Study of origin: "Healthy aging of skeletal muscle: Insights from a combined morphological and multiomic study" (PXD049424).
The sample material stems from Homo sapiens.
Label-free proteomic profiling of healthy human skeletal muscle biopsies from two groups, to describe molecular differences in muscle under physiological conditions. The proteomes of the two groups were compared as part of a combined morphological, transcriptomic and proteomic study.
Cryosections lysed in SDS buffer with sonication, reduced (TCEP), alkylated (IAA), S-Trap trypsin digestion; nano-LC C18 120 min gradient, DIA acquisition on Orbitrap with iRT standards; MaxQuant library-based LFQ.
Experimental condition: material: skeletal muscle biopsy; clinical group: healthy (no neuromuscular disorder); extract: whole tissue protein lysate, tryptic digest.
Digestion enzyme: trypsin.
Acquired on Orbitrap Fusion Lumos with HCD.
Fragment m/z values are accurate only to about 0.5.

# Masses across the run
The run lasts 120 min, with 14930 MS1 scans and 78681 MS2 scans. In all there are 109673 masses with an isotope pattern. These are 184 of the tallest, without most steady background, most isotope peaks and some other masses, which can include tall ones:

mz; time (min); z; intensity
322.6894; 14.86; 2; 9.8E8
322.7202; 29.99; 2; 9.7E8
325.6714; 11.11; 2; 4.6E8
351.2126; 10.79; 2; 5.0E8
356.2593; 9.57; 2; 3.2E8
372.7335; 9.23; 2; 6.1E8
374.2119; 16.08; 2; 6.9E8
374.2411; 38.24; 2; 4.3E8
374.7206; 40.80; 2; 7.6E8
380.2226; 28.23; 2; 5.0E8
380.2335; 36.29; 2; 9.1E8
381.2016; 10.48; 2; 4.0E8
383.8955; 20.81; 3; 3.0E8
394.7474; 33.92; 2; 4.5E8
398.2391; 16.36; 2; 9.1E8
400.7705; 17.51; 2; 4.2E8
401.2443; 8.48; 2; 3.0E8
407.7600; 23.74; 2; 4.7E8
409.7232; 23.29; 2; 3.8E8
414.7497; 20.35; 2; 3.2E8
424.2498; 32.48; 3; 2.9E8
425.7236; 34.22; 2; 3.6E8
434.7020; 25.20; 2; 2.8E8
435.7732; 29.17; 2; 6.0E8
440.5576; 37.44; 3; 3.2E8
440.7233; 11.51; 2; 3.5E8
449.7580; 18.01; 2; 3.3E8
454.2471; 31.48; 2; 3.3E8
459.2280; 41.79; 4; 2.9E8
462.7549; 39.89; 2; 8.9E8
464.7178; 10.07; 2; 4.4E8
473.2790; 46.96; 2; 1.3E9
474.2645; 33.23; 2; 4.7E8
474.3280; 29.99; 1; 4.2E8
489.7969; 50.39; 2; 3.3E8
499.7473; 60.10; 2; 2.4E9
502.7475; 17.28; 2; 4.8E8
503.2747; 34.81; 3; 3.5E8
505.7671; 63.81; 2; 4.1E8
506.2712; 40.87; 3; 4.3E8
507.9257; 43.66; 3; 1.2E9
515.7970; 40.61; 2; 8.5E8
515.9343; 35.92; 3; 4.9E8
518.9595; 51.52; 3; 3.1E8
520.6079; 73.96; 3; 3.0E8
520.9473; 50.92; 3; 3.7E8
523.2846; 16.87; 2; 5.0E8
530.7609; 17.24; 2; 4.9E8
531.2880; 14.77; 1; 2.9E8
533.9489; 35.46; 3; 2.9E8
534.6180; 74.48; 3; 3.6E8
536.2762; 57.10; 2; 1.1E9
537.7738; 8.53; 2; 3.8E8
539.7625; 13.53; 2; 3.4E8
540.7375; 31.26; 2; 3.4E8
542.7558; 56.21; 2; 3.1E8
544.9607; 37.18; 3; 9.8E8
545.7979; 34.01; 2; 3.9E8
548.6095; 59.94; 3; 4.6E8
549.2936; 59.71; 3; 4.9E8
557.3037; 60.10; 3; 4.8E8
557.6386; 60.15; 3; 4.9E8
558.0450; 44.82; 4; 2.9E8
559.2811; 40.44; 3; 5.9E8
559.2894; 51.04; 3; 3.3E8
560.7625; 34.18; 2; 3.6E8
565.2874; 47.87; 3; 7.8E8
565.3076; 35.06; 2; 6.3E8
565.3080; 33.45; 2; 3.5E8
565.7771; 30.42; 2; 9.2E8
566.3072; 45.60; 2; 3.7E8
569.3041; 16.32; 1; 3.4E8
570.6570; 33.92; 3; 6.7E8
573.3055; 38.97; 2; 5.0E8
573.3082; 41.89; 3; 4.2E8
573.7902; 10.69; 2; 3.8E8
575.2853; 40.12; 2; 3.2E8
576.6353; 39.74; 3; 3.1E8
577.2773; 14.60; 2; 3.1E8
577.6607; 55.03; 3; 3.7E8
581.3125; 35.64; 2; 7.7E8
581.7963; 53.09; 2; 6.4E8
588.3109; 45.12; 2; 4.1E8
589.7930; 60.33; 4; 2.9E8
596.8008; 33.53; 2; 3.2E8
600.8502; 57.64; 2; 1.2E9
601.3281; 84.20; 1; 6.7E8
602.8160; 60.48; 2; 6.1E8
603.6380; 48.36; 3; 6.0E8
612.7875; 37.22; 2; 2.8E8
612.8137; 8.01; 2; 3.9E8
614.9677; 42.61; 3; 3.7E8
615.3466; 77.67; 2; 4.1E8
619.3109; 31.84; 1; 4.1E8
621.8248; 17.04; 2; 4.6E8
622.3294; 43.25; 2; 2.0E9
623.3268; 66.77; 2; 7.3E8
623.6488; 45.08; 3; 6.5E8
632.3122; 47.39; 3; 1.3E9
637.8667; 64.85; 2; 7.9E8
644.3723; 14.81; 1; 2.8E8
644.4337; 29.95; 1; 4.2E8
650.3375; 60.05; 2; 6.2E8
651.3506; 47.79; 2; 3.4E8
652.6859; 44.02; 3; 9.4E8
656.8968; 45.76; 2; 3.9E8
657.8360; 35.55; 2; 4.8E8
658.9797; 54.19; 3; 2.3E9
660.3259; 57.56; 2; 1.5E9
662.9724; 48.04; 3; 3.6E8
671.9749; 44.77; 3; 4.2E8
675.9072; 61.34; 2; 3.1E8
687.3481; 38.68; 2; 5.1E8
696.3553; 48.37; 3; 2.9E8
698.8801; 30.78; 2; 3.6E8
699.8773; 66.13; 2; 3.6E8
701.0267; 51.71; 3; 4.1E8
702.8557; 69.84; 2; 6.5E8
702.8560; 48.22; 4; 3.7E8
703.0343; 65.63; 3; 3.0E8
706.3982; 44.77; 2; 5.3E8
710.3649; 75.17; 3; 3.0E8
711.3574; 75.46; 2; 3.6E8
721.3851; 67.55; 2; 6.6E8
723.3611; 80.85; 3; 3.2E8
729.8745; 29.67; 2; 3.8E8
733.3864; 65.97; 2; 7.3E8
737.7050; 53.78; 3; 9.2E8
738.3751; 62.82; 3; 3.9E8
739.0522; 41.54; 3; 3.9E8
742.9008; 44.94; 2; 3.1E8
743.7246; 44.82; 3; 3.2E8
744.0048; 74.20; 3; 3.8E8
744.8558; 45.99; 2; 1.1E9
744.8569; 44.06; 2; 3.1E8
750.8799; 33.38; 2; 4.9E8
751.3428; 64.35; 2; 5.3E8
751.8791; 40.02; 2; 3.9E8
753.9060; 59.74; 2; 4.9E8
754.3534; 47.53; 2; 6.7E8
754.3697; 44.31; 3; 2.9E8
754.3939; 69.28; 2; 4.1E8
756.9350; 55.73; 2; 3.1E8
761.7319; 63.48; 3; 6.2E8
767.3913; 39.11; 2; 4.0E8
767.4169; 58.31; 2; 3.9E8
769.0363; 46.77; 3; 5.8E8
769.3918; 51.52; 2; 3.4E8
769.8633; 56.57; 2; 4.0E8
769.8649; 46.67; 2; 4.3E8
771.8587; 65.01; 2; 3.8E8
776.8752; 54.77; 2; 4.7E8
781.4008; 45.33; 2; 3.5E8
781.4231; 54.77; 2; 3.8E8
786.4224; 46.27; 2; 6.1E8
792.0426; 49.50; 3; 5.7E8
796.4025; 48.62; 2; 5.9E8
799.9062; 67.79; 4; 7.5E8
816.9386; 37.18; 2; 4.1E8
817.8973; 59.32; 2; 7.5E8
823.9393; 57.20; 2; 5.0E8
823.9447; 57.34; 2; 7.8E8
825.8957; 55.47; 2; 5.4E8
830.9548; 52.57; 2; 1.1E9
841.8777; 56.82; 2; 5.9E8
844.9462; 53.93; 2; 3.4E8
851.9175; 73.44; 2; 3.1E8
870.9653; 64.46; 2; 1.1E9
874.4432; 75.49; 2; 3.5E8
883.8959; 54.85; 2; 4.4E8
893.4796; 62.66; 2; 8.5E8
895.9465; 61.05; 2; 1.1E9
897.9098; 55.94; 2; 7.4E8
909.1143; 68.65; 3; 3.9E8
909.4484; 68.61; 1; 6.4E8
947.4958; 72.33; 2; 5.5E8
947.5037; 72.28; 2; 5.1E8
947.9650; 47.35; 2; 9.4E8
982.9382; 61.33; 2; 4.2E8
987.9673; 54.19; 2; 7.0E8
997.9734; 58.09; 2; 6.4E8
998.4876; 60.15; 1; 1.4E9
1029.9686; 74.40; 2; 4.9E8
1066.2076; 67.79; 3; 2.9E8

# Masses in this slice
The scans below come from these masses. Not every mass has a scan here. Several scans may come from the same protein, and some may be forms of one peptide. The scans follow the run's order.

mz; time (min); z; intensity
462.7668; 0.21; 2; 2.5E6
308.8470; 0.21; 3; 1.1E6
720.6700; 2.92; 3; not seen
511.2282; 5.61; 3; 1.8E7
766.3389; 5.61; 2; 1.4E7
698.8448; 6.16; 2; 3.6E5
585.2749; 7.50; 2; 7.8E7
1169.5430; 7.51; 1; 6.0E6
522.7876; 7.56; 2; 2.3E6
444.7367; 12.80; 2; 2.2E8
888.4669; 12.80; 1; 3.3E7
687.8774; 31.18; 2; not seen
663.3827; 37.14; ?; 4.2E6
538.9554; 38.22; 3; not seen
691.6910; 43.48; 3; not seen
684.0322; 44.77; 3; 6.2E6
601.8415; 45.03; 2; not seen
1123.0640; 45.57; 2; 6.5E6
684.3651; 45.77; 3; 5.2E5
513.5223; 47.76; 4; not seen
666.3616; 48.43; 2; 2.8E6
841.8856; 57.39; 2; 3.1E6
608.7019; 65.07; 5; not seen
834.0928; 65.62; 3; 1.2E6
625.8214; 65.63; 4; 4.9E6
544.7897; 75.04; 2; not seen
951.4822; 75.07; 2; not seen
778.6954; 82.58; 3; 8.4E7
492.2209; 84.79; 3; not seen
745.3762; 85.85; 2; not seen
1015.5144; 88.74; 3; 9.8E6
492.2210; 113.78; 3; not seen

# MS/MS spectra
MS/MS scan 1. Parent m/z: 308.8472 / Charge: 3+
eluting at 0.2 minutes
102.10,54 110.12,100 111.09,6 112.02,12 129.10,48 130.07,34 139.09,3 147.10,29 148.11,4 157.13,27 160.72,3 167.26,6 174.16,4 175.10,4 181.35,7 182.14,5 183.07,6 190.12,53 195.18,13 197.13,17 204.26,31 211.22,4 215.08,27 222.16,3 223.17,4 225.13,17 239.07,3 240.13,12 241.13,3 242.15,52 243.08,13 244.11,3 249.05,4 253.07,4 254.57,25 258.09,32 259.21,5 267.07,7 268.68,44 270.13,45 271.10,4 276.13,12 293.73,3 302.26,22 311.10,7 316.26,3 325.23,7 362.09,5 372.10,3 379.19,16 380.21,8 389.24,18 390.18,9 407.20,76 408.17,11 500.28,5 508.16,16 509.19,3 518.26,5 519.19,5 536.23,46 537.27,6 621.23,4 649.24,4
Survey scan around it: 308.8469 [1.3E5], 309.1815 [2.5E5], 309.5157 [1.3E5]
Matched peaks:
- 147.10: y(1)+ +K
- 276.13: y(2)+ +E
- 389.24: y(3)+ +L
- 270.13: b(2)+ +RI
- 407.20: b(3)+ +H
- 204.26: b(3)++
- 536.23: b(4)+ +E
- 268.68: b(4)++
- 649.24: b(5)+ +L
- 325.23: b(5)++
- 242.15: a(2)+
- 379.19: a(3)+
- 129.10: a(1)+ or y(1)-H2O+
- 195.18: y(3)++ or b(3)-H2O++
- 110.12: imm. H
- 408.17: b(3)+ isotope
- 537.27: b(4)+ isotope
Best candidate: RIHELEK - 90%

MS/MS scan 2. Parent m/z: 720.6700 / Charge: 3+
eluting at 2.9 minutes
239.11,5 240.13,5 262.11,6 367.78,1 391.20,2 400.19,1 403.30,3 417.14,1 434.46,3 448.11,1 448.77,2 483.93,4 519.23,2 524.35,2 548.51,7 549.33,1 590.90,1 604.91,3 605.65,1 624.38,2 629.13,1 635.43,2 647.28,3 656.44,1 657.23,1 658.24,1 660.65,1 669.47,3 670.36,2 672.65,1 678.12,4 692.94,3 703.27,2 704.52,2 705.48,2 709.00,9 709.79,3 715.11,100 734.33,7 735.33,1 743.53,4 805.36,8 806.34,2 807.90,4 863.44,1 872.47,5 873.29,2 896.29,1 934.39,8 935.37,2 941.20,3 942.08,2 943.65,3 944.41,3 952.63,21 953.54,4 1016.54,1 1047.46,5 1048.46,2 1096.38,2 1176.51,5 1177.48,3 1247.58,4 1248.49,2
Matched peaks:
- 262.11: y(2)+ +SR
- 391.20: y(3)+ +E
- 519.23: y(4)+ +K
- 647.28: y(5)+ +Q
- 734.33: y(6)+ +S
- 805.36: y(7)+ +A
- 403.30: y(7)++
- 934.39: y(8)+ +E
- 1047.46: y(9)+ +L
- 1176.51: y(10)+ +E
- 1247.58: y(11)+ +A
- 624.38: y(11)++
- 692.94: y(12)++ +H
- 743.53: y(13)++ +T
- 807.90: y(14)++ +E
- 872.47: y(15)++ +E
- 952.63: y(16)++ +C[Carbamidomethyl]
- 239.11: b(2)-H2O+
- 735.33: y(6)+ isotope
- 806.34: y(7)+ isotope
- 935.37: y(8)+ isotope
- 1048.46: y(9)+ isotope
- 1177.48: y(10)+ isotope
- 1248.49: y(11)+ isotope
Best candidate: QKC[Carbamidomethyl]EETHAELEASQKESR - 99%

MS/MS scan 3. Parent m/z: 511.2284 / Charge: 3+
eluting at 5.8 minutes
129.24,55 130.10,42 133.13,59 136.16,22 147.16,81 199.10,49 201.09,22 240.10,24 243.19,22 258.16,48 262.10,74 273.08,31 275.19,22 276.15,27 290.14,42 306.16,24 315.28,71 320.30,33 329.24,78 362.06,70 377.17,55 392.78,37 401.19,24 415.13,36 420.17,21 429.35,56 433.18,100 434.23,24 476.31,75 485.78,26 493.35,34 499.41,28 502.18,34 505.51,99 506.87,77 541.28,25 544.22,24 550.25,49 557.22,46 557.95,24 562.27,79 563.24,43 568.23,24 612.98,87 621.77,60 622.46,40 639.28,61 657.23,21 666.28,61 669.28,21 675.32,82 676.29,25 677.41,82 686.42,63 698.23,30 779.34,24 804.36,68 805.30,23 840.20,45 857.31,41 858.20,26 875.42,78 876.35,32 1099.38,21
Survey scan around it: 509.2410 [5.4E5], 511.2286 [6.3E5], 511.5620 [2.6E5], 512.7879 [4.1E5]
Matched peaks:
- 147.16: y(1)+ +K
- 275.19: y(2)+ +Q
- 362.06: y(3)+ +S
- 433.18: y(4)+ +A
- 562.27: y(5)+ +E
- 675.32: y(6)+ +L
- 804.36: y(7)+ +E
- 875.42: y(8)+ +A
- 506.87: y(9)++ +H
- 557.22: y(10)++ +T
- 621.77: y(11)++ +E
- 686.42: y(12)++ +E
- 290.14: b(2)+ +C[Carbamidomethyl]E
- 657.23: b(5)+ +ETH
- 857.31: b(7)+ +AE
- 429.35: b(7)++
- 485.78: b(8)++ +L
- 1099.38: b(9)+ +E
- 550.25: b(9)++
- 544.22: y(5)-H2O+
- 420.17: b(7)-H2O++
- 541.28: b(9)-H2O++
- 262.10: a(2)+
- 505.51: prec-H2O+++
- 434.23: y(4)+ isotope
- 676.29: y(6)+ isotope
- 805.30: y(7)+ isotope
- 858.20: b(7)+ isotope
- 876.35: y(8)+ isotope
Best candidate: C[Carbamidomethyl]EETHAELEASQK - 99%

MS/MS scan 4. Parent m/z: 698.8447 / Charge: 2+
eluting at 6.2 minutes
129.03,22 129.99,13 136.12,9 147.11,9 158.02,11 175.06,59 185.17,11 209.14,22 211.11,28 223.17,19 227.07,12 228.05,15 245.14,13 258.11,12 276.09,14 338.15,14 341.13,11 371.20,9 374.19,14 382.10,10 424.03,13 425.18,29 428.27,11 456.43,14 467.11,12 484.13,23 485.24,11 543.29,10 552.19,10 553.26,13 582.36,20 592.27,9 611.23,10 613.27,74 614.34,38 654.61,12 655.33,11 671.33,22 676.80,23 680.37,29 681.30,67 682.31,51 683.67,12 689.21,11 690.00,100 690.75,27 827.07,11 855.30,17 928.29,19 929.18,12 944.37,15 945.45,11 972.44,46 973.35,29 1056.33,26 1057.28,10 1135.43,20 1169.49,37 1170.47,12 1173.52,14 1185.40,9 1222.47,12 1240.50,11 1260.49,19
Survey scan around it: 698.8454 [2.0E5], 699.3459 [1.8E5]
Matched peaks:
- 175.06: y(1)+ +R
- 425.18: y(3)+ +YS
- 611.23: y(5)+ +GE
- 928.29: y(8)+ +TES
- 1056.33: y(9)+ +Q
- 1169.49: y(10)+ +L
- 228.05: b(2)+ +AR
- 341.13: b(3)+ +L
- 972.44: b(9)+
- 1135.43: b(10)+ +Y
- 1222.47: b(11)+ +S
- 158.02: y(1)-NH3+
- 211.11: b(2)-NH3+
- 552.19: b(5)-H2O+
- 553.26: b(5)-NH3+
- 681.30: b(6)-H2O+
- 671.33: a(6)+
- 690.00: prec-H2O++
- 136.12: imm. Y
- 929.18: y(8)+ isotope
- 973.35: b(9)+ isotope
- 1057.28: y(9)+ isotope
- 1170.47: y(10)+ isotope
Best candidate: ARLQTESGEYSR - 99%

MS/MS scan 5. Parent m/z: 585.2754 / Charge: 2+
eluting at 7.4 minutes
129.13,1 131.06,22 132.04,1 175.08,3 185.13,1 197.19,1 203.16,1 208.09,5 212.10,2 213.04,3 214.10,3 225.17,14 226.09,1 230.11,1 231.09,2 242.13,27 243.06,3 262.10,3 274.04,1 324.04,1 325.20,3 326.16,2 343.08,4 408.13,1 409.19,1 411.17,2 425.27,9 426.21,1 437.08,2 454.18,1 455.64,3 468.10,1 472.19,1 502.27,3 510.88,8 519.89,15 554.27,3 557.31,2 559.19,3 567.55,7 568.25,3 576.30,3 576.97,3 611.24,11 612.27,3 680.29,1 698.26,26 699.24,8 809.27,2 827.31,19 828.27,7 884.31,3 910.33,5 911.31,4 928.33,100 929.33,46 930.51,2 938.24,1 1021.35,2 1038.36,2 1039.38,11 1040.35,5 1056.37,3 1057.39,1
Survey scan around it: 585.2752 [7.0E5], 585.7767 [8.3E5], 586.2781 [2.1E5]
Against scan 4, this peptide measures about 227.14 Da lighter. The peaks in common include scan 4's y(1)+, y(3)+, y(5)+, y(8)+ and y(9)+.
Matched peaks:
- 175.08: y(1)+ +R
- 262.10: y(2)+ +S
- 425.27: y(3)+ +Y
- 554.27: y(4)+ +E
- 611.24: y(5)+ +G
- 698.26: y(6)+ +S
- 827.31: y(7)+ +E
- 928.33: y(8)+ +T
- 1056.37: y(9)+ +Q
- 242.13: b(2)+ +LQ
- 343.08: b(3)+ +T
- 559.19: b(5)+ +ES
- 809.27: y(7)-H2O+
- 910.33: y(8)-H2O+
- 455.64: y(8)-H2O++
- 1039.38: y(9)-NH3+
- 519.89: y(9)-H2O++
- 225.17: b(2)-NH3+
- 325.20: b(3)-H2O+
- 214.10: a(2)+
- 576.30: prec-H2O++
- 426.21: y(3)+ isotope
- 612.27: y(5)+ isotope
- 699.24: y(6)+ isotope
- 828.27: y(7)+ isotope
- 929.33: y(8)+ isotope
- 1040.35: y(9)-NH3+ isotope
- 1057.39: y(9)+ isotope
Best candidate: LQTESGEYSR - 99%

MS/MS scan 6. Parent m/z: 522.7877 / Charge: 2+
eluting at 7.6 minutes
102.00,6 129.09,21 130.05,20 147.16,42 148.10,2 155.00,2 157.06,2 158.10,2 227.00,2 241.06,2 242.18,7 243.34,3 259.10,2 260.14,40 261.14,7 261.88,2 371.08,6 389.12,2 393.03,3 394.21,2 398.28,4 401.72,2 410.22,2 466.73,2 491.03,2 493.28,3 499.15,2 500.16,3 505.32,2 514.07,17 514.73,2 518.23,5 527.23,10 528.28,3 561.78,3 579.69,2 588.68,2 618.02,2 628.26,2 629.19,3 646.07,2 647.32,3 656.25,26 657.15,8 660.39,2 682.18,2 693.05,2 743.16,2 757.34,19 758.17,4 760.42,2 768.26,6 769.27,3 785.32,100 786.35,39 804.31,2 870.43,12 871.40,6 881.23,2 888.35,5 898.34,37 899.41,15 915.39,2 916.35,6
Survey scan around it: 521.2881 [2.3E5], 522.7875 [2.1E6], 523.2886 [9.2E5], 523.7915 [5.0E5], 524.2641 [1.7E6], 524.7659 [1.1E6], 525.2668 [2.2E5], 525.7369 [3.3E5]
Matched peaks:
- 147.16: y(1)+ +K
- 260.14: y(2)+ +I
- 389.12: y(3)+ +E
- 518.23: y(4)+ +E
- 647.32: y(5)+ +E
- 888.35: y(7)+ +QL
- 398.28: b(3)+ +RQL
- 527.23: b(4)+ +E
- 656.25: b(5)+ +E
- 785.32: b(6)+ +E
- 898.34: b(7)+ +I
- 242.18: y(2)-H2O+
- 371.08: y(3)-H2O+
- 500.16: y(4)-H2O+
- 629.19: y(5)-H2O+
- 768.26: b(6)-NH3+
- 628.26: a(5)+
- 757.34: a(6)+
- 129.09: a(1)+ or y(1)-H2O+
- 870.43: y(7)-H2O+ or a(7)+
- 514.07: prec-H2O++
- 528.28: b(4)+ isotope
- 657.15: b(5)+ isotope
- 769.27: b(6)-NH3+ isotope
- 786.35: b(6)+ isotope
- 899.41: b(7)+ isotope
Best candidate: RQLEEEIK - 99%

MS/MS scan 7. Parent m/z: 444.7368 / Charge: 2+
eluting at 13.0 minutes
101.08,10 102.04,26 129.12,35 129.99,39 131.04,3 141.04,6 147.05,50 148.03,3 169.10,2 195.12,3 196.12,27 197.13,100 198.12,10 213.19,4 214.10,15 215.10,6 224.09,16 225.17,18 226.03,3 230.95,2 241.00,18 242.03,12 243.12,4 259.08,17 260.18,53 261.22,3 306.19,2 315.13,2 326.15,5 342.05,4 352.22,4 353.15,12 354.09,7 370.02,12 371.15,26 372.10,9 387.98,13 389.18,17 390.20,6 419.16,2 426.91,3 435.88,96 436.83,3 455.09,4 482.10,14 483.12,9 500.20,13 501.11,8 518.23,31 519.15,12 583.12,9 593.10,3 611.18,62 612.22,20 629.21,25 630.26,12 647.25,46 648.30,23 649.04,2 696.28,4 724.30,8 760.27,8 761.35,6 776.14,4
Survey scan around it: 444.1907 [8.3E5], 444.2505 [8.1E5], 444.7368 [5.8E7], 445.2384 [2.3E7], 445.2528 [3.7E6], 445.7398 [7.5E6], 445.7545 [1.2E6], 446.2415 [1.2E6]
Against scan 6, the neutral mass is about 156.10 Da lighter. Shared peaks include that scan's y(1)+, y(2)+, y(3)+, y(4)+ and y(5)+. Shifted by that mass: scan 6's b(4)+ to 371.15 (b(3)+ here), b(5)+ to 500.20 (b(4)+ here), b(6)+ to 629.21 (b(5)+ here).
Matched peaks:
- 147.05: y(1)+ +K
- 260.18: y(2)+ +I
- 389.18: y(3)+ +E
- 518.23: y(4)+ +E
- 647.25: y(5)+ +E
- 760.27: y(6)+ +L
- 371.15: b(3)+ +QLE
- 500.20: b(4)+ +E
- 629.21: b(5)+ +E
- 129.12: y(1)-H2O+
- 129.99: y(1)-NH3+
- 224.09: b(2)-H2O+
- 225.17: b(2)-NH3+
- 353.15: b(3)-H2O+
- 482.10: b(4)-H2O+
- 611.18: b(5)-H2O+
- 724.30: b(6)-H2O+
- 101.08: a(1)+
- 214.10: a(2)+
- 435.88: prec-H2O++
- 372.10: b(3)+ isotope
- 390.20: y(3)+ isotope
- 519.15: y(4)+ isotope
- 648.30: y(5)+ isotope
Best candidate: QLEEEIK - 99%

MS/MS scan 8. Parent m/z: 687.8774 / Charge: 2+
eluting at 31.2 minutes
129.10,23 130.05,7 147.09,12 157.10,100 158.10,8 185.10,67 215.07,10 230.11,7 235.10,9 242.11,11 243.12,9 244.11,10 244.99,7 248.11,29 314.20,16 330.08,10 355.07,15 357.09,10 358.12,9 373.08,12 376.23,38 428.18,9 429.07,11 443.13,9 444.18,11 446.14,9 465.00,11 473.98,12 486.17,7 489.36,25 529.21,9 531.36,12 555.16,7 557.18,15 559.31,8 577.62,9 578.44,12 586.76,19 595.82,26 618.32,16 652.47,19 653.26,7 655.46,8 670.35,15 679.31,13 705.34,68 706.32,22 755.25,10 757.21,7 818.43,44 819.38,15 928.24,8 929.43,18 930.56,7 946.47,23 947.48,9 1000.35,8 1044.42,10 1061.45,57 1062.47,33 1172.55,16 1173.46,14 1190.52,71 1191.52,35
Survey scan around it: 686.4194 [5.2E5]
Matched peaks:
- 147.09: y(1)+ +K
- 248.11: y(2)+ +T
- 376.23: y(3)+ +K
- 489.36: y(4)+ +I
- 618.32: y(5)+ +E
- 705.34: y(6)+ +S
- 818.43: y(7)+ +L
- 946.47: y(8)+ +Q
- 473.98: y(8)++
- 1061.45: y(9)+ +D
- 531.36: y(9)++
- 1190.52: y(10)+ +E
- 595.82: y(10)++
- 652.47: y(11)++ +L
- 185.10: b(2)+ +AL
- 314.20: b(3)+ +E
- 429.07: b(4)+ +D
- 557.18: b(5)+ +Q
- 670.35: b(6)+ +L
- 757.21: b(7)+ +S
- 129.10: y(1)-H2O+
- 230.11: y(2)-H2O+
- 929.43: y(8)-NH3+
- 1172.55: y(10)-H2O+
- 157.10: a(2)+
- 529.21: a(5)+
- 706.32: y(6)+ isotope
- 819.38: y(7)+ isotope
- 930.56: y(8)-NH3+ isotope
- 947.48: y(8)+ isotope
- 1062.47: y(9)+ isotope
- 1173.46: y(10)-H2O+ isotope
- 1191.52: y(10)+ isotope
Best candidate: ALEDQLSEIKTK - 99%

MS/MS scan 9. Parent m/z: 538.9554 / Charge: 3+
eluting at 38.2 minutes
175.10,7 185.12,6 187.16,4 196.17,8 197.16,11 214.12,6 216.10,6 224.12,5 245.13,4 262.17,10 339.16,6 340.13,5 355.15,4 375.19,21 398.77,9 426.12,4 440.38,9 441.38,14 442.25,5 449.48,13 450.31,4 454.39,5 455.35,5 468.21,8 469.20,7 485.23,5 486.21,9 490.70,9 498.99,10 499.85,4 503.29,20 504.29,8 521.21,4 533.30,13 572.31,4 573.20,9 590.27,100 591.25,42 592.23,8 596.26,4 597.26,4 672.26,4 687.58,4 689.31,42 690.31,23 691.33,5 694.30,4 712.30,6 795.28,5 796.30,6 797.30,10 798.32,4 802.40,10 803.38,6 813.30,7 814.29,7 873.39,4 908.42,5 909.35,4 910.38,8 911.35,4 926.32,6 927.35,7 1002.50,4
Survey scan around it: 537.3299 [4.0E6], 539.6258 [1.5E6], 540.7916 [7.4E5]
Matched peaks:
- 175.10: y(1)+ +R
- 262.17: y(2)+ +S
- 375.19: y(3)+ +L
- 503.29: y(4)+ +Q
- 590.27: y(5)+ +S
- 689.31: y(6)+ +V
- 802.40: y(7)+ +L
- 712.30: b(6)+
- 813.30: b(7)+ +T
- 926.32: b(8)+ +L
- 485.23: y(4)-H2O+
- 486.21: y(4)-NH3+
- 572.31: y(5)-H2O+
- 573.20: y(5)-NH3+
- 694.30: b(6)-H2O+
- 795.28: b(7)-H2O+
- 796.30: b(7)-NH3+
- 908.42: b(8)-H2O+
- 197.16: a(2)+
- 504.29: y(4)+ isotope
- 591.25: y(5)+ isotope
- 690.31: y(6)+ isotope
- 803.38: y(7)+ isotope
Best candidate: [Gln->pyro-Glu]-QLDEKDTLVSQLSR - 90%

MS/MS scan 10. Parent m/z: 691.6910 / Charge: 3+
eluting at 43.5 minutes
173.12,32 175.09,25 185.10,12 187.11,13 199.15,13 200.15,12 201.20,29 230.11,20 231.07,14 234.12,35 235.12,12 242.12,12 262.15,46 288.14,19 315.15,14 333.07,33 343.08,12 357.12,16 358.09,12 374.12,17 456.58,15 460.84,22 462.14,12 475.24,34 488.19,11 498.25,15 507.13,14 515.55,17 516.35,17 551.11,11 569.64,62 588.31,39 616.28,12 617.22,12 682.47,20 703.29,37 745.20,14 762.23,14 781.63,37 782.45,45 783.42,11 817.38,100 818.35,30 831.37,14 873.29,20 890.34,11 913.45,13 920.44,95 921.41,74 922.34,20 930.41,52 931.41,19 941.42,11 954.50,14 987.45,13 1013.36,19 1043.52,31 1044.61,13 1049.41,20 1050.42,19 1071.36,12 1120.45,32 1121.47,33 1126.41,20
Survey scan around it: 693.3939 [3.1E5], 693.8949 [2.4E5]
Matched peaks:
- 175.09: y(1)+ +R
- 374.12: y(3)+ +AQ
- 475.24: y(4)+ +T
- 588.31: y(5)+ +L
- 703.29: y(6)+ +D
- 817.38: y(7)+ +N
- 930.41: y(8)+ +I
- 1043.52: y(9)+ +L
- 230.11: b(2)+ +TK
- 488.19: b(4)+ +EE
- 617.22: b(5)+ +E
- 745.20: b(6)+ +Q
- 873.29: b(7)+ +Q
- 357.12: y(3)-NH3+
- 913.45: y(8)-NH3+ or y(15)-H2O++
- 818.35: y(7)+ isotope
- 931.41: y(8)+ isotope
- 1044.61: y(9)+ isotope
Best candidate: TKEEEQQR[Deamidated]LINDLTAQR - 99%

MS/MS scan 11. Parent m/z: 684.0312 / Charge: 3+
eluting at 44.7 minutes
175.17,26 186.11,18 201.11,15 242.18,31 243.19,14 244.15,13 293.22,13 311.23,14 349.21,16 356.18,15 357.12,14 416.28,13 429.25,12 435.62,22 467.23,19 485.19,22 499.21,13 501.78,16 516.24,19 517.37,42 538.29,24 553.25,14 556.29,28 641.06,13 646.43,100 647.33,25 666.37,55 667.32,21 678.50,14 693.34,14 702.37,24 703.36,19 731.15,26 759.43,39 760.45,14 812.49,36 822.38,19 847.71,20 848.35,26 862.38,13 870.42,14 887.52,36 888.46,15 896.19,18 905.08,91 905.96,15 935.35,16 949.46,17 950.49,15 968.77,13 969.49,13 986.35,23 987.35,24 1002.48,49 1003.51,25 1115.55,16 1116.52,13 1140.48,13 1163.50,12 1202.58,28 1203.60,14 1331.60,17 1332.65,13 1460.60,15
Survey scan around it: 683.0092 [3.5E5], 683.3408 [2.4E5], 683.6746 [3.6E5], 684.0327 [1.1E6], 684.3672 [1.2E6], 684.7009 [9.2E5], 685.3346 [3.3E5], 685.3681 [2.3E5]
Matched peaks:
- 175.17: y(1)+ +R
- 416.28: y(3)+ +LK
- 517.37: y(4)+ +T
- 759.43: y(6)+ +LE
- 887.52: y(7)+ +Q
- 1002.48: y(8)+ +D
- 501.78: y(8)++
- 1115.55: y(9)+ +L
- 1202.58: y(10)+ +S
- 1331.60: y(11)+ +E
- 666.37: y(11)++
- 1460.60: y(12)+ +E
- 731.15: y(12)++
- 812.49: y(13)++ +Y
- 905.08: y(15)++ +NA
- 969.49: y(16)++ +K
- 242.18: b(2)+ +IK
- 356.18: b(3)+ +N
- 848.35: b(7)+
- 935.35: b(8)+ +S
- 1163.50: b(10)+ +LD
- 870.42: y(7)-NH3+
- 702.37: b(6)-NH3+
- 646.43: y(5)+ or b(11)++
- 760.45: y(6)+ isotope
- 888.46: y(7)+ isotope
- 1003.51: y(8)+ isotope
- 1116.52: y(9)+ isotope
- 1203.60: y(10)+ isotope
- 1332.65: y(11)+ isotope
Best candidate: IKNAYEESLDQLETLKR - 99%

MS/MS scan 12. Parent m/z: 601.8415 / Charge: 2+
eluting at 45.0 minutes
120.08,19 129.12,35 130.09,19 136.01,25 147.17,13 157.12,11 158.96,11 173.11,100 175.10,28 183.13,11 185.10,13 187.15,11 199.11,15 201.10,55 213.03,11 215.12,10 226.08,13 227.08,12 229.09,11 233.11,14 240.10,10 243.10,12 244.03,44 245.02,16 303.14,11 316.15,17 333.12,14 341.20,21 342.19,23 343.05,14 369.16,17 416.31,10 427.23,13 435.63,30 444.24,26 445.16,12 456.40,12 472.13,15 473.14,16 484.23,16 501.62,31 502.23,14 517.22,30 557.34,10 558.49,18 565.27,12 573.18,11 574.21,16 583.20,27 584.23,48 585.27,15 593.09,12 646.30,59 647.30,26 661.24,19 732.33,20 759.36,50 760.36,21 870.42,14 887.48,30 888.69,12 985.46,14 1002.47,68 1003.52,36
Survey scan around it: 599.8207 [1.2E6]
Relative to scan 11, this peptide measures about 847.40 Da lighter. Shared peaks include that scan's y(1)+, y(3)+, y(4)+, y(6)+, y(7)+, y(8)+ and y(8)++. Shifted by that mass: that scan's b(10)+ to 316.15 (b(3)+ here).
Matched peaks:
- 175.10: y(1)+ +R
- 303.14: y(2)+ +K
- 416.31: y(3)+ +L
- 517.22: y(4)+ +T
- 646.30: y(5)+ +E
- 759.36: y(6)+ +L
- 887.48: y(7)+ +Q
- 1002.47: y(8)+ +D
- 501.62: y(8)++
- 558.49: y(9)++ +L
- 201.10: b(2)+ +SL
- 316.15: b(3)+ +D
- 557.34: b(5)+ +QL
- 157.12: y(1)-H2O+
- 870.42: y(7)-NH3+
- 985.46: y(8)-NH3+
- 183.13: b(2)-H2O+
- 173.11: a(2)+
- 444.24: b(4)+ or y(7)++
- 647.30: y(5)+ isotope
- 760.36: y(6)+ isotope
- 1003.52: y(8)+ isotope
Best candidate: SLDQLETLKR - 99%

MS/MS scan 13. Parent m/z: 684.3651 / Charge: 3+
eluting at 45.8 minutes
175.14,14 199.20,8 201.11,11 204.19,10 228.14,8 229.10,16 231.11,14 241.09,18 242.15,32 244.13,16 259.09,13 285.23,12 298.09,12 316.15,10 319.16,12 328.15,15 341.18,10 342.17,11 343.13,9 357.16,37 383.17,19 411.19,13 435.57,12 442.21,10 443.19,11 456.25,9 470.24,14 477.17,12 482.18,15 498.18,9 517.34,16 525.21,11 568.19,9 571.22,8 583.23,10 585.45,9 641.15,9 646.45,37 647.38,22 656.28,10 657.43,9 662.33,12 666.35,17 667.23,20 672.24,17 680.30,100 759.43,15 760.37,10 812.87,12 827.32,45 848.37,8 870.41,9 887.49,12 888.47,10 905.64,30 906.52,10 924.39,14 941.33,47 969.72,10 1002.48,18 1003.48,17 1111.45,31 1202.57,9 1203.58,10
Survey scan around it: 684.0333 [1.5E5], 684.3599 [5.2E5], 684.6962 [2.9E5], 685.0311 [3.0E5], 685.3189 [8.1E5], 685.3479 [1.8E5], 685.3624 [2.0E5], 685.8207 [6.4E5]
Against scan 11, the neutral mass is about 1.00 Da heavier. Shared peaks include scan 11's y(4)+, y(6)+, y(7)+, y(8)+, y(10)+, y(11)++, y(13)++ and y(16)++.
Matched peaks:
- 175.14: y(1)+ +R
- 517.34: y(4)+ +TLK
- 646.45: y(5)+ +E
- 759.43: y(6)+ +L
- 887.49: y(7)+ +Q
- 1002.48: y(8)+ +D
- 1202.57: y(10)+ +SL
- 666.35: y(11)++ +E
- 812.87: y(13)++ +YE
- 848.37: y(14)++ +A
- 905.64: y(15)++ +N[Deamidated]
- 969.72: y(16)++ +K
- 242.15: b(2)+ +IK
- 357.16: b(3)+ +N[Deamidated]
- 525.21: b(9)++
- 583.23: b(10)++ +D
- 411.19: b(4)-NH3+
Best candidate: IKN[Deamidated]AYEESLDQLETLKR - 55%; or IKNAYEESLDQLETLKR picked at isotope +1 - 25%

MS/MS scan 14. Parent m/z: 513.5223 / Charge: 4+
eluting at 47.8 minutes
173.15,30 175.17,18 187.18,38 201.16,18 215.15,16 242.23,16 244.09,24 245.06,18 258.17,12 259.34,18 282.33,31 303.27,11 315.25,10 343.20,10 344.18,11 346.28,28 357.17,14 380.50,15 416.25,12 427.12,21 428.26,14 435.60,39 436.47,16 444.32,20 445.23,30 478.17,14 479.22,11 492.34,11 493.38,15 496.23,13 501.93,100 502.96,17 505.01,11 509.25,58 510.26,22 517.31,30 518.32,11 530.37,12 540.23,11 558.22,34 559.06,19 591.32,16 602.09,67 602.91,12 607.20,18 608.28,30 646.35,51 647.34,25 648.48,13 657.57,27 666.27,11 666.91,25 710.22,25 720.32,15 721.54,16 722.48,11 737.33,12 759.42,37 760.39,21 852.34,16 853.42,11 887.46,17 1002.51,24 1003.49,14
Compared with scan 11, this peptide measures about 0.99 Da heavier. Shared peaks include that scan's y(1)+, y(3)+, y(4)+, y(6)+, y(7)+, y(8)+, y(8)++ and y(11)++.
Matched peaks:
- 175.17: y(1)+ +R
- 303.27: y(2)+ +K
- 416.25: y(3)+ +L
- 517.31: y(4)+ +T
- 259.34: y(4)++
- 646.35: y(5)+ +E
- 759.42: y(6)+ +L
- 887.46: y(7)+ +Q
- 1002.51: y(8)+ +D
- 501.93: y(8)++
- 558.22: y(9)++ +L
- 602.09: y(10)++ +S
- 666.27: y(11)++ +E
- 242.23: b(2)+ +IK
- 357.17: b(3)+ +N[Deamidated]
- 591.32: b(5)+ +AY
- 720.32: b(6)+ +E
- 509.25: prec-H2O++++
- 518.32: y(4)+ isotope
- 647.34: y(5)+ isotope
- 760.39: y(6)+ isotope
- 1003.49: y(8)+ isotope
Best candidate: IKN[Deamidated]AYEESLDQLETLKR - 98%

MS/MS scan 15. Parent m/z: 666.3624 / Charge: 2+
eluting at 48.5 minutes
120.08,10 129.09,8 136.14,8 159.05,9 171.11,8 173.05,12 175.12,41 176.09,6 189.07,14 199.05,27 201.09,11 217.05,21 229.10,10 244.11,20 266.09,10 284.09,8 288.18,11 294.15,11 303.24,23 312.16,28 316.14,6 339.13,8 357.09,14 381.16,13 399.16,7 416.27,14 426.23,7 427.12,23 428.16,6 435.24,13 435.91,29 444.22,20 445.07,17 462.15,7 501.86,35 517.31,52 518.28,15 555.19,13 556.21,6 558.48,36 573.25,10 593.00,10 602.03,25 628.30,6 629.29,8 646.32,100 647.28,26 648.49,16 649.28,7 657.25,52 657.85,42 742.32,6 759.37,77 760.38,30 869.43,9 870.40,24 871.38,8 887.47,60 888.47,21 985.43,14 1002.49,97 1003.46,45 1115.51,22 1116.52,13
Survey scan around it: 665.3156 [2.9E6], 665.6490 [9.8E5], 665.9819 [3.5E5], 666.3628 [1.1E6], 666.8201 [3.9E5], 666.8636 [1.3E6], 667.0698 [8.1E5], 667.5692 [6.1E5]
Relative to scan 12, this peptide measures about 129.04 Da heavier. The peaks in common include scan 12's y(3)+, y(4)+, y(5)+, y(6)+, y(7)+, y(8)+, y(8)++ and y(9)++.
Matched peaks:
- 175.12: y(1)+ +R
- 303.24: y(2)+ +K
- 416.27: y(3)+ +L
- 517.31: y(4)+ +T
- 646.32: y(5)+ +E
- 759.37: y(6)+ +L
- 887.47: y(7)+ +Q
- 444.22: y(7)++
- 1002.49: y(8)+ +D
- 501.86: y(8)++
- 1115.51: y(9)+ +L
- 558.48: y(9)++
- 602.03: y(10)++ +S
- 217.05: b(2)+ +ES
- 573.25: b(5)+ +LDQ
- 399.16: y(3)-NH3+
- 628.30: y(5)-H2O+
- 629.29: y(5)-NH3+
- 742.32: y(6)-NH3+
- 869.43: y(7)-H2O+
- 870.40: y(7)-NH3+
- 985.43: y(8)-NH3+
- 199.05: b(2)-H2O+
- 312.16: b(3)-H2O+
- 427.12: b(4)-H2O+
- 555.19: b(5)-H2O+
- 189.07: a(2)+
- 657.25: prec-H2O++
- 518.28: y(4)+ isotope
- 647.28: y(5)+ isotope
- 760.38: y(6)+ isotope
- 871.38: y(7)-NH3+ isotope
- 888.47: y(7)+ isotope
- 1003.46: y(8)+ isotope
- 1116.52: y(9)+ isotope
Best candidate: ESLDQLETLKR - 99%

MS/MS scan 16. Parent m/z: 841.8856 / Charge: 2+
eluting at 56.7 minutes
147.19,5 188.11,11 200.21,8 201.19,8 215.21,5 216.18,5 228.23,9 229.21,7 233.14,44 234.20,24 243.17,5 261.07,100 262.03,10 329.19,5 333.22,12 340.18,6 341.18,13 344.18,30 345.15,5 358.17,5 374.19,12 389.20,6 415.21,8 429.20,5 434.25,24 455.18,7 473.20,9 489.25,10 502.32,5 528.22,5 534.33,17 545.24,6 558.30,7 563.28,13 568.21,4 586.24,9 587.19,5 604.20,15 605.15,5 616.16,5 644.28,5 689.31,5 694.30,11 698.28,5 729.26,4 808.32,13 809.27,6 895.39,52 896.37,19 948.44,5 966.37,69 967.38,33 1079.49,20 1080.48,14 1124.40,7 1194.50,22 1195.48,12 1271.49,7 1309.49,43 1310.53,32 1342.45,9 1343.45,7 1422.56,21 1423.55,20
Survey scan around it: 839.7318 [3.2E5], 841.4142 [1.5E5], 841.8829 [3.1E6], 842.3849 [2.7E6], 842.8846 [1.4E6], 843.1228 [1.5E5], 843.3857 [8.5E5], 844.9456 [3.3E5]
Matched peaks:
- 147.19: y(1)+ +K
- 333.22: y(3)+ +VS
- 434.25: y(4)+ +T
- 563.28: y(5)+ +E
- 694.30: y(6)+ +M
- 808.32: y(7)+ +N
- 895.39: y(8)+ +S
- 966.37: y(9)+ +A
- 1079.49: y(10)+ +L
- 1194.50: y(11)+ +D
- 1309.49: y(12)+ +D
- 1422.56: y(13)+ +I
- 261.07: b(2)+ +ME
- 374.19: b(3)+ +I
- 489.25: b(4)+ +D
- 604.20: b(5)+ +D
- 545.24: y(5)-H2O+
- 948.44: y(9)-H2O+
- 243.17: b(2)-H2O+
- 586.24: b(5)-H2O+
- 233.14: a(2)+
- 689.31: a(6)+
- 605.15: b(5)+ isotope
- 809.27: y(7)+ isotope
- 896.37: y(8)+ isotope
- 967.38: y(9)+ isotope
- 1080.48: y(10)+ isotope
- 1195.48: y(11)+ isotope
- 1310.53: y(12)+ isotope
- 1423.55: y(13)+ isotope
Best candidate: MEIDDLASNMETVSK - 99%

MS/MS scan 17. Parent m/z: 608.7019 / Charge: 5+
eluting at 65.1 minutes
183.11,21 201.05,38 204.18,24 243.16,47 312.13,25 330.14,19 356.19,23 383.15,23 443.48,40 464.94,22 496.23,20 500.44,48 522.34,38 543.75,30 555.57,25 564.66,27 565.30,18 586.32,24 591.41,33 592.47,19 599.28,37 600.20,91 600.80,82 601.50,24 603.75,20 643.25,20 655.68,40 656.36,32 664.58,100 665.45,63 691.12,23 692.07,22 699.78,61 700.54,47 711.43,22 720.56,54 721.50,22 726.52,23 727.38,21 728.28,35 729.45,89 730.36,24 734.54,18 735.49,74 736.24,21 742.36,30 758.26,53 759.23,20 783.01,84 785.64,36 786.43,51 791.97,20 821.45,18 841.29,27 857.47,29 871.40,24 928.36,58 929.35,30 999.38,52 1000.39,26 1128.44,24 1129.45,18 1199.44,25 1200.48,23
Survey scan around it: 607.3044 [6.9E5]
Matched peaks:
- 204.18: y(2)+ +GK
- 599.28: y(5)+ +HEE
- 728.28: y(6)+ +E
- 841.29: y(7)+ +L
- 928.36: y(8)+ +S
- 464.94: y(8)++
- 999.38: y(9)+ +A
- 500.44: y(9)++
- 1128.44: y(10)+ +E
- 564.66: y(10)++
- 729.45: y(13)++ +EEA
- 785.64: y(14)++ +L
- 821.45: y(15)++ +A
- 356.19: b(3)+ +KQV
- 243.16: b(4)++ +E
- 742.36: b(6)+ +QE
- 543.75: b(9)++ +KSE
- 699.78: b(12)++ +LQA
- 735.49: b(13)++ +A
- 791.97: b(14)++ +L
- 726.52: b(13)-H2O++
- 600.20: b(10)++ or y(11)++
- 1199.44: y(11)+ or b(10)+
- 929.35: y(8)+ isotope
- 1000.39: y(9)+ isotope
- 1129.45: y(10)+ isotope
Best candidate: KQVEQEKSELQAALEEAEASLEHEEGK - 99%

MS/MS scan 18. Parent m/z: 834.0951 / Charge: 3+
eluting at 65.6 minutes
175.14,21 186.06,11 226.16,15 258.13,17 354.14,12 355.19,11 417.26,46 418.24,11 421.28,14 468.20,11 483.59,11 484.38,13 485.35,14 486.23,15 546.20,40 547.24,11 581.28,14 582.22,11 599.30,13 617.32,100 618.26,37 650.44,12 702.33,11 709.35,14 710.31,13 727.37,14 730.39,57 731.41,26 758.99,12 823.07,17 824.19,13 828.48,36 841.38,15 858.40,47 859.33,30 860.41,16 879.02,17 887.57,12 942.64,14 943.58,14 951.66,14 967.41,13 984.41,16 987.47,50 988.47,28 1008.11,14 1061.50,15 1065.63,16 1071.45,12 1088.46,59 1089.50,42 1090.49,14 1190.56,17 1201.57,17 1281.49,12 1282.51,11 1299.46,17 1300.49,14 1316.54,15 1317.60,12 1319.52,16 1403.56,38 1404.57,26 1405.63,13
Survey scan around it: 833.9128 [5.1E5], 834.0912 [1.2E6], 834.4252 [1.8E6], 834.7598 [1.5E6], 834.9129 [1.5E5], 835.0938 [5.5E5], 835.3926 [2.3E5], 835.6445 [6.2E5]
Matched peaks:
- 175.14: y(1)+ +R
- 417.26: y(4)+ +GGK
- 546.20: y(5)+ +E
- 617.32: y(6)+ +A
- 730.39: y(7)+ +I
- 858.40: y(8)+ +Q
- 987.47: y(9)+ +E
- 1088.46: y(10)+ +T
- 1201.57: y(11)+ +L
- 1316.54: y(12)+ +D
- 1403.56: y(13)+ +S
- 702.33: y(13)++
- 758.99: y(14)++ +I
- 887.57: y(16)++ +QE
- 951.66: y(17)++ +Q
- 1008.11: y(18)++ +L
- 486.23: b(4)+
- 599.30: b(5)+ +L
- 727.37: b(6)+ +Q
- 984.41: b(8)+ +QE
- 1299.46: b(11)+ +ISD
- 650.44: b(11)++
- 841.38: y(8)-NH3+
- 354.14: b(3)-H2O+
- 581.28: b(5)-H2O+
- 709.35: b(6)-H2O+
- 967.41: b(8)-NH3+
- 942.64: b(16)++ or y(17)-H2O++
- 1071.45: y(10)-NH3+ or b(19)++
- 418.24: y(4)+ isotope
- 547.24: y(5)+ isotope
- 618.26: y(6)+ isotope
- 731.41: y(7)+ isotope
- 859.33: y(8)+ isotope
- 988.47: y(9)+ isotope
- 1089.50: y(10)+ isotope
- 1300.49: b(11)+ isotope
- 1317.60: y(12)+ isotope
- 1404.57: y(13)+ isotope
Best candidate: ENKNLQQEISDLTEQIAEGGKR - 99%

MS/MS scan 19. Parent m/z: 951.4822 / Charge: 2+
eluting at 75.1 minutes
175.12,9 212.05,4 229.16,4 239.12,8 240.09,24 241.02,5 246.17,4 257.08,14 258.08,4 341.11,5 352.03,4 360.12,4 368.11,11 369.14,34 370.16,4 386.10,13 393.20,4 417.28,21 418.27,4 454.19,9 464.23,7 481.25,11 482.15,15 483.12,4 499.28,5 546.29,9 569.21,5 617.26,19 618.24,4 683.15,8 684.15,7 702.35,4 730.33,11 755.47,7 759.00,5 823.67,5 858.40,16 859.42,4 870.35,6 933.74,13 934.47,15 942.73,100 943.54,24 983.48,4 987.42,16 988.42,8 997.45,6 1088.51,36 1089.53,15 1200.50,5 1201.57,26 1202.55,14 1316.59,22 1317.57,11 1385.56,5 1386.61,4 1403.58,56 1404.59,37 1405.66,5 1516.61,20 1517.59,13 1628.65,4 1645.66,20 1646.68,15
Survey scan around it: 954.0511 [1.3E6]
Compared with scan 18, this peptide measures about 598.31 Da lighter. Recurring here: that scan's y(8)+, y(9)+, y(10)+, y(11)+, y(12)+, y(13)+, y(13)++ and y(14)++. Shifted by that mass: scan 18's b(8)+ to 386.10 (b(3)+ here).
Matched peaks:
- 175.12: y(1)+ +R
- 360.12: y(3)+ +GK
- 417.28: y(4)+ +G
- 546.29: y(5)+ +E
- 617.26: y(6)+ +A
- 730.33: y(7)+ +I
- 858.40: y(8)+ +Q
- 987.42: y(9)+ +E
- 1088.51: y(10)+ +T
- 1201.57: y(11)+ +L
- 1316.59: y(12)+ +D
- 1403.58: y(13)+ +S
- 702.35: y(13)++
- 1516.61: y(14)+ +I
- 759.00: y(14)++
- 1645.66: y(15)+ +E
- 257.08: b(2)+ +QQ
- 386.10: b(3)+ +E
- 499.28: b(4)+ +I
- 1385.56: y(13)-H2O+
- 1628.65: y(15)-NH3+
- 239.12: b(2)-H2O+
- 240.09: b(2)-NH3+
- 368.11: b(3)-H2O+
- 369.14: b(3)-NH3+
- 481.25: b(4)-H2O+
- 482.15: b(4)-NH3+
- 569.21: b(5)-NH3+
- 683.15: b(6)-H2O+
- 229.16: a(2)+
- 942.73: prec-H2O++
- 370.16: b(3)-NH3+ isotope
- 418.27: y(4)+ isotope
- 483.12: b(4)-NH3+ isotope
- 618.24: y(6)+ isotope
- 859.42: y(8)+ isotope
- 988.42: y(9)+ isotope
- 1089.53: y(10)+ isotope
- 1202.55: y(11)+ isotope
- 1317.57: y(12)+ isotope
- 1404.59: y(13)+ isotope
- 1517.59: y(14)+ isotope
- 1646.68: y(15)+ isotope
Best candidate: QQEISDLTEQIAEGGKR - 99%

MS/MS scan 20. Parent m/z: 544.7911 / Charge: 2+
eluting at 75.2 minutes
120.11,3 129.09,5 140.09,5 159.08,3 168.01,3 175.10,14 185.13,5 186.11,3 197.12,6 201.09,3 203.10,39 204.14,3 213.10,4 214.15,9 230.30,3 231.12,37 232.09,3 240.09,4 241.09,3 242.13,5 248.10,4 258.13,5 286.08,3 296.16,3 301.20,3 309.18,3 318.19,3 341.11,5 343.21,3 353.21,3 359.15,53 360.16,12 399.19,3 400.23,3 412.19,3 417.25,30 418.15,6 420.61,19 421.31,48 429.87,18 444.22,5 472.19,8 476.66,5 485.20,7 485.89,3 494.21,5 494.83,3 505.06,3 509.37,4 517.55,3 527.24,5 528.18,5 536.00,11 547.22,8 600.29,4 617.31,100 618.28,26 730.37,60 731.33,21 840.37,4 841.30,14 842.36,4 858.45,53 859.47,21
Relative to scan 19, this peptide measures about 813.38 Da lighter. Shared peaks include that scan's y(1)+, y(3)+, y(4)+, y(6)+, y(7)+ and y(8)+.
Matched peaks:
- 175.10: y(1)+ +R
- 360.16: y(3)+ +GK
- 417.25: y(4)+ +G
- 617.31: y(6)+ +AE
- 309.18: y(6)++
- 730.37: y(7)+ +I
- 858.45: y(8)+ +Q
- 429.87: y(8)++
- 231.12: b(2)+ +TE
- 359.15: b(3)+ +Q
- 472.19: b(4)+ +I
- 343.21: y(3)-NH3+
- 399.19: y(4)-H2O+
- 600.29: y(6)-NH3+
- 840.37: y(8)-H2O+
- 420.61: y(8)-H2O++
- 213.10: b(2)-H2O+
- 341.11: b(3)-H2O+
- 203.10: a(2)+
- 444.22: a(4)+
- 536.00: prec-H2O++
- 418.15: y(4)+ isotope
- 618.28: y(6)+ isotope
- 731.33: y(7)+ isotope
- 859.47: y(8)+ isotope
Best candidate: TEQIAEGGKR - 99%

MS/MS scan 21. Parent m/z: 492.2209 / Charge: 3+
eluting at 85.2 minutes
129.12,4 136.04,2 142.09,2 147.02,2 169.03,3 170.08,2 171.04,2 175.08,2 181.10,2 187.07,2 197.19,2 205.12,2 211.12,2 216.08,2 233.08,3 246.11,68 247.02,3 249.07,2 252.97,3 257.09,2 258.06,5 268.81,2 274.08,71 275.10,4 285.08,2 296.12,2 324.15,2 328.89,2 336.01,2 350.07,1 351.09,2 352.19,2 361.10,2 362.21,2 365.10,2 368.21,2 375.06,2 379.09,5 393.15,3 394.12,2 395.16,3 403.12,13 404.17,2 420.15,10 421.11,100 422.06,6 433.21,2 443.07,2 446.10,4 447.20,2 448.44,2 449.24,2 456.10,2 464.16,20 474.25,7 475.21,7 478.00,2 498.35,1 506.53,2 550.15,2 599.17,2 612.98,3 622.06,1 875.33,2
Matched peaks:
- 403.12: y(7)++
- 875.33: y(8)+ +A
- 233.08: b(2)+ +CE
- 205.12: a(2)+
Best candidate: CEETHAELEASQK - 90%

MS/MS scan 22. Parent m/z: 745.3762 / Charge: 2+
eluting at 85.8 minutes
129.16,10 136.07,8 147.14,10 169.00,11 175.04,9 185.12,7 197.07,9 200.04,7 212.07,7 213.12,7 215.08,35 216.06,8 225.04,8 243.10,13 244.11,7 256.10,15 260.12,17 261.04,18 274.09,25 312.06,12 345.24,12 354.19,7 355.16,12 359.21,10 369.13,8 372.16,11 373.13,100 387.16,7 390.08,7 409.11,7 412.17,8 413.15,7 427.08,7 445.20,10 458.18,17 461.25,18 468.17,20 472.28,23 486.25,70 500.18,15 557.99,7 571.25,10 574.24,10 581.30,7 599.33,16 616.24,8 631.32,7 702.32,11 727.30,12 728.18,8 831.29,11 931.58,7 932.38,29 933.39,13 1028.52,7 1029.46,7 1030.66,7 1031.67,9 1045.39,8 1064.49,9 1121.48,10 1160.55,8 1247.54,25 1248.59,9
Matched peaks:
- 147.14: y(1)+ +K
- 261.04: y(3)+ +GG
- 390.08: y(4)+ +E
- 461.25: y(5)+ +A
- 574.24: y(6)+ +I
- 702.32: y(7)+ +Q
- 831.29: y(8)+ +E
- 932.38: y(9)+ +T
- 1045.39: y(10)+ +L
- 1160.55: y(11)+ +D
- 1247.54: y(12)+ +S
- 243.10: b(2)+ +EI
- 445.20: b(4)+ +SD
- 1029.46: b(9)+
- 372.16: y(4)-H2O+
- 373.13: y(4)-NH3+
- 1028.52: y(10)-NH3+
- 225.04: b(2)-H2O+
- 312.06: b(3)-H2O+
- 427.08: b(4)-H2O+
- 215.08: a(2)+
- 631.32: a(6)+
- 933.39: y(9)+ isotope
- 1248.59: y(12)+ isotope
Best candidate: EISDLTEQIAEGGK - 99%

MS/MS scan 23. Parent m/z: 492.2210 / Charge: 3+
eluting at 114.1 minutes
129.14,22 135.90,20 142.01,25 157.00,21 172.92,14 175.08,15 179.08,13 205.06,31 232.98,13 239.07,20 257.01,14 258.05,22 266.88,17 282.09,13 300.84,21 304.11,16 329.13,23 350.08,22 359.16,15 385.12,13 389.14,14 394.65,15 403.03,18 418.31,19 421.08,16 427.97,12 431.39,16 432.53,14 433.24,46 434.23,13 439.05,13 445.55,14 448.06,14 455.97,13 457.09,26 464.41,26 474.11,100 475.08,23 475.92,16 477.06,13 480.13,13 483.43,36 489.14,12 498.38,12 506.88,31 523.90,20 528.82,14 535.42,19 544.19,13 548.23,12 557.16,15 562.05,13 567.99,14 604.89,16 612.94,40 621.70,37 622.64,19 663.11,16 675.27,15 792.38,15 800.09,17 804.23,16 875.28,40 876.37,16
Same precursor as scan 21, but 29 min later. Shared peaks include that scan's b(2)+, y(7)++ and y(8)+.
Matched peaks:
- 433.24: y(4)+
- 675.27: y(6)+ +LE
- 403.03: y(7)++ +E
- 875.28: y(8)+ +A
- 506.88: y(9)++ +H
- 621.70: y(11)++ +ET
- 232.98: b(2)+ +CE
- 300.84: b(5)++ +ETH
- 457.09: b(8)++ +AEL
- 612.94: y(11)-H2O++
- 205.06: a(2)+
- 557.16: b(10)++ or y(10)++
- 434.23: y(4)+ isotope
- 876.37: y(8)+ isotope
Best candidate: CEETHAELEASQK - 99%

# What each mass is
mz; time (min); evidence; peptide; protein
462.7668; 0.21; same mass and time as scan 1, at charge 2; RIHELEK; MYH1 (or a close relative)
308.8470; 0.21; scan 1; RIHELEK; MYH1 (or a close relative)
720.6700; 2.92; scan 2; QKC[Carbamidomethyl]EETHAELEASQKESR; MYH1
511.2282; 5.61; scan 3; C[Carbamidomethyl]EETHAELEASQK; MYH1 (or a close relative)
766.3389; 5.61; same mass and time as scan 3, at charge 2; C[Carbamidomethyl]EETHAELEASQK; MYH1 (or a close relative)
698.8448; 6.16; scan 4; ARLQTESGEYSR; MYH1
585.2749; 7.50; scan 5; LQTESGEYSR; MYH1
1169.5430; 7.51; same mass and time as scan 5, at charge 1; LQTESGEYSR; MYH1
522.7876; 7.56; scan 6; RQLEEEIK; MYH1 (or a close relative)
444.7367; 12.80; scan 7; QLEEEIK; MYH1 (or a close relative)
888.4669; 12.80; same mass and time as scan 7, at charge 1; QLEEEIK; MYH1 (or a close relative)
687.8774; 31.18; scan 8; ALEDQLSEIKTK; MYH1
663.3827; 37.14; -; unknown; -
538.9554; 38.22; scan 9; [Gln->pyro-Glu]-QLDEKDTLVSQLSR; MYH1
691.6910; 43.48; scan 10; TKEEEQQR[Deamidated]LINDLTAQR; MYH1 (or a close relative)
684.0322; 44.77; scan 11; IKNAYEESLDQLETLKR; MYH1 (or a close relative)
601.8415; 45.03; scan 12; SLDQLETLKR; MYH1 (or a close relative)
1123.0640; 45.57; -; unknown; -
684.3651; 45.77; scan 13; IKN[Deamidated]AYEESLDQLETLKR (uncertain); MYH1 (or a close relative), if the peptide is right
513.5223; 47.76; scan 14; IKN[Deamidated]AYEESLDQLETLKR; MYH1 (or a close relative)
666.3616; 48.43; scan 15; ESLDQLETLKR; MYH1 (or a close relative)
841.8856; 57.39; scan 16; MEIDDLASNMETVSK; MYH1
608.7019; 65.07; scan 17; KQVEQEKSELQAALEEAEASLEHEEGK; MYH1
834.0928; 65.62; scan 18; ENKNLQQEISDLTEQIAEGGKR; MYH1 (or a close relative)
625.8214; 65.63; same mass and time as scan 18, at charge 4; ENKNLQQEISDLTEQIAEGGKR; MYH1 (or a close relative)
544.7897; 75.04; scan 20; TEQIAEGGKR; MYH1 (or a close relative)
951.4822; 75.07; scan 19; QQEISDLTEQIAEGGKR; MYH1 (or a close relative)
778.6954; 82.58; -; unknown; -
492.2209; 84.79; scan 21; CEETHAELEASQK; MYH1 (or a close relative)
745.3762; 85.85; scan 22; EISDLTEQIAEGGK; MYH1 (or a close relative)
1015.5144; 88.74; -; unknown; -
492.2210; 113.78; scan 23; CEETHAELEASQK; MYH1 (or a close relative)

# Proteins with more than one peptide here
- Scans 1, 2, 3, 4, 5, 6, 7, 8, 9, 10, 11, 12, 14, 15, 16, 17, 18, 19, 20, 21, 22 and 23: 19 peptides of Myosin-1 (MYH1, P12882). These scans cover residues 1230-1244, 1255-1307, 1321-1328, 1462-1479, 1488-1532 and 1535-1561 of its 1939 residues. 12 of the peptides could also come from a close relative. Scan 13 may belong here too.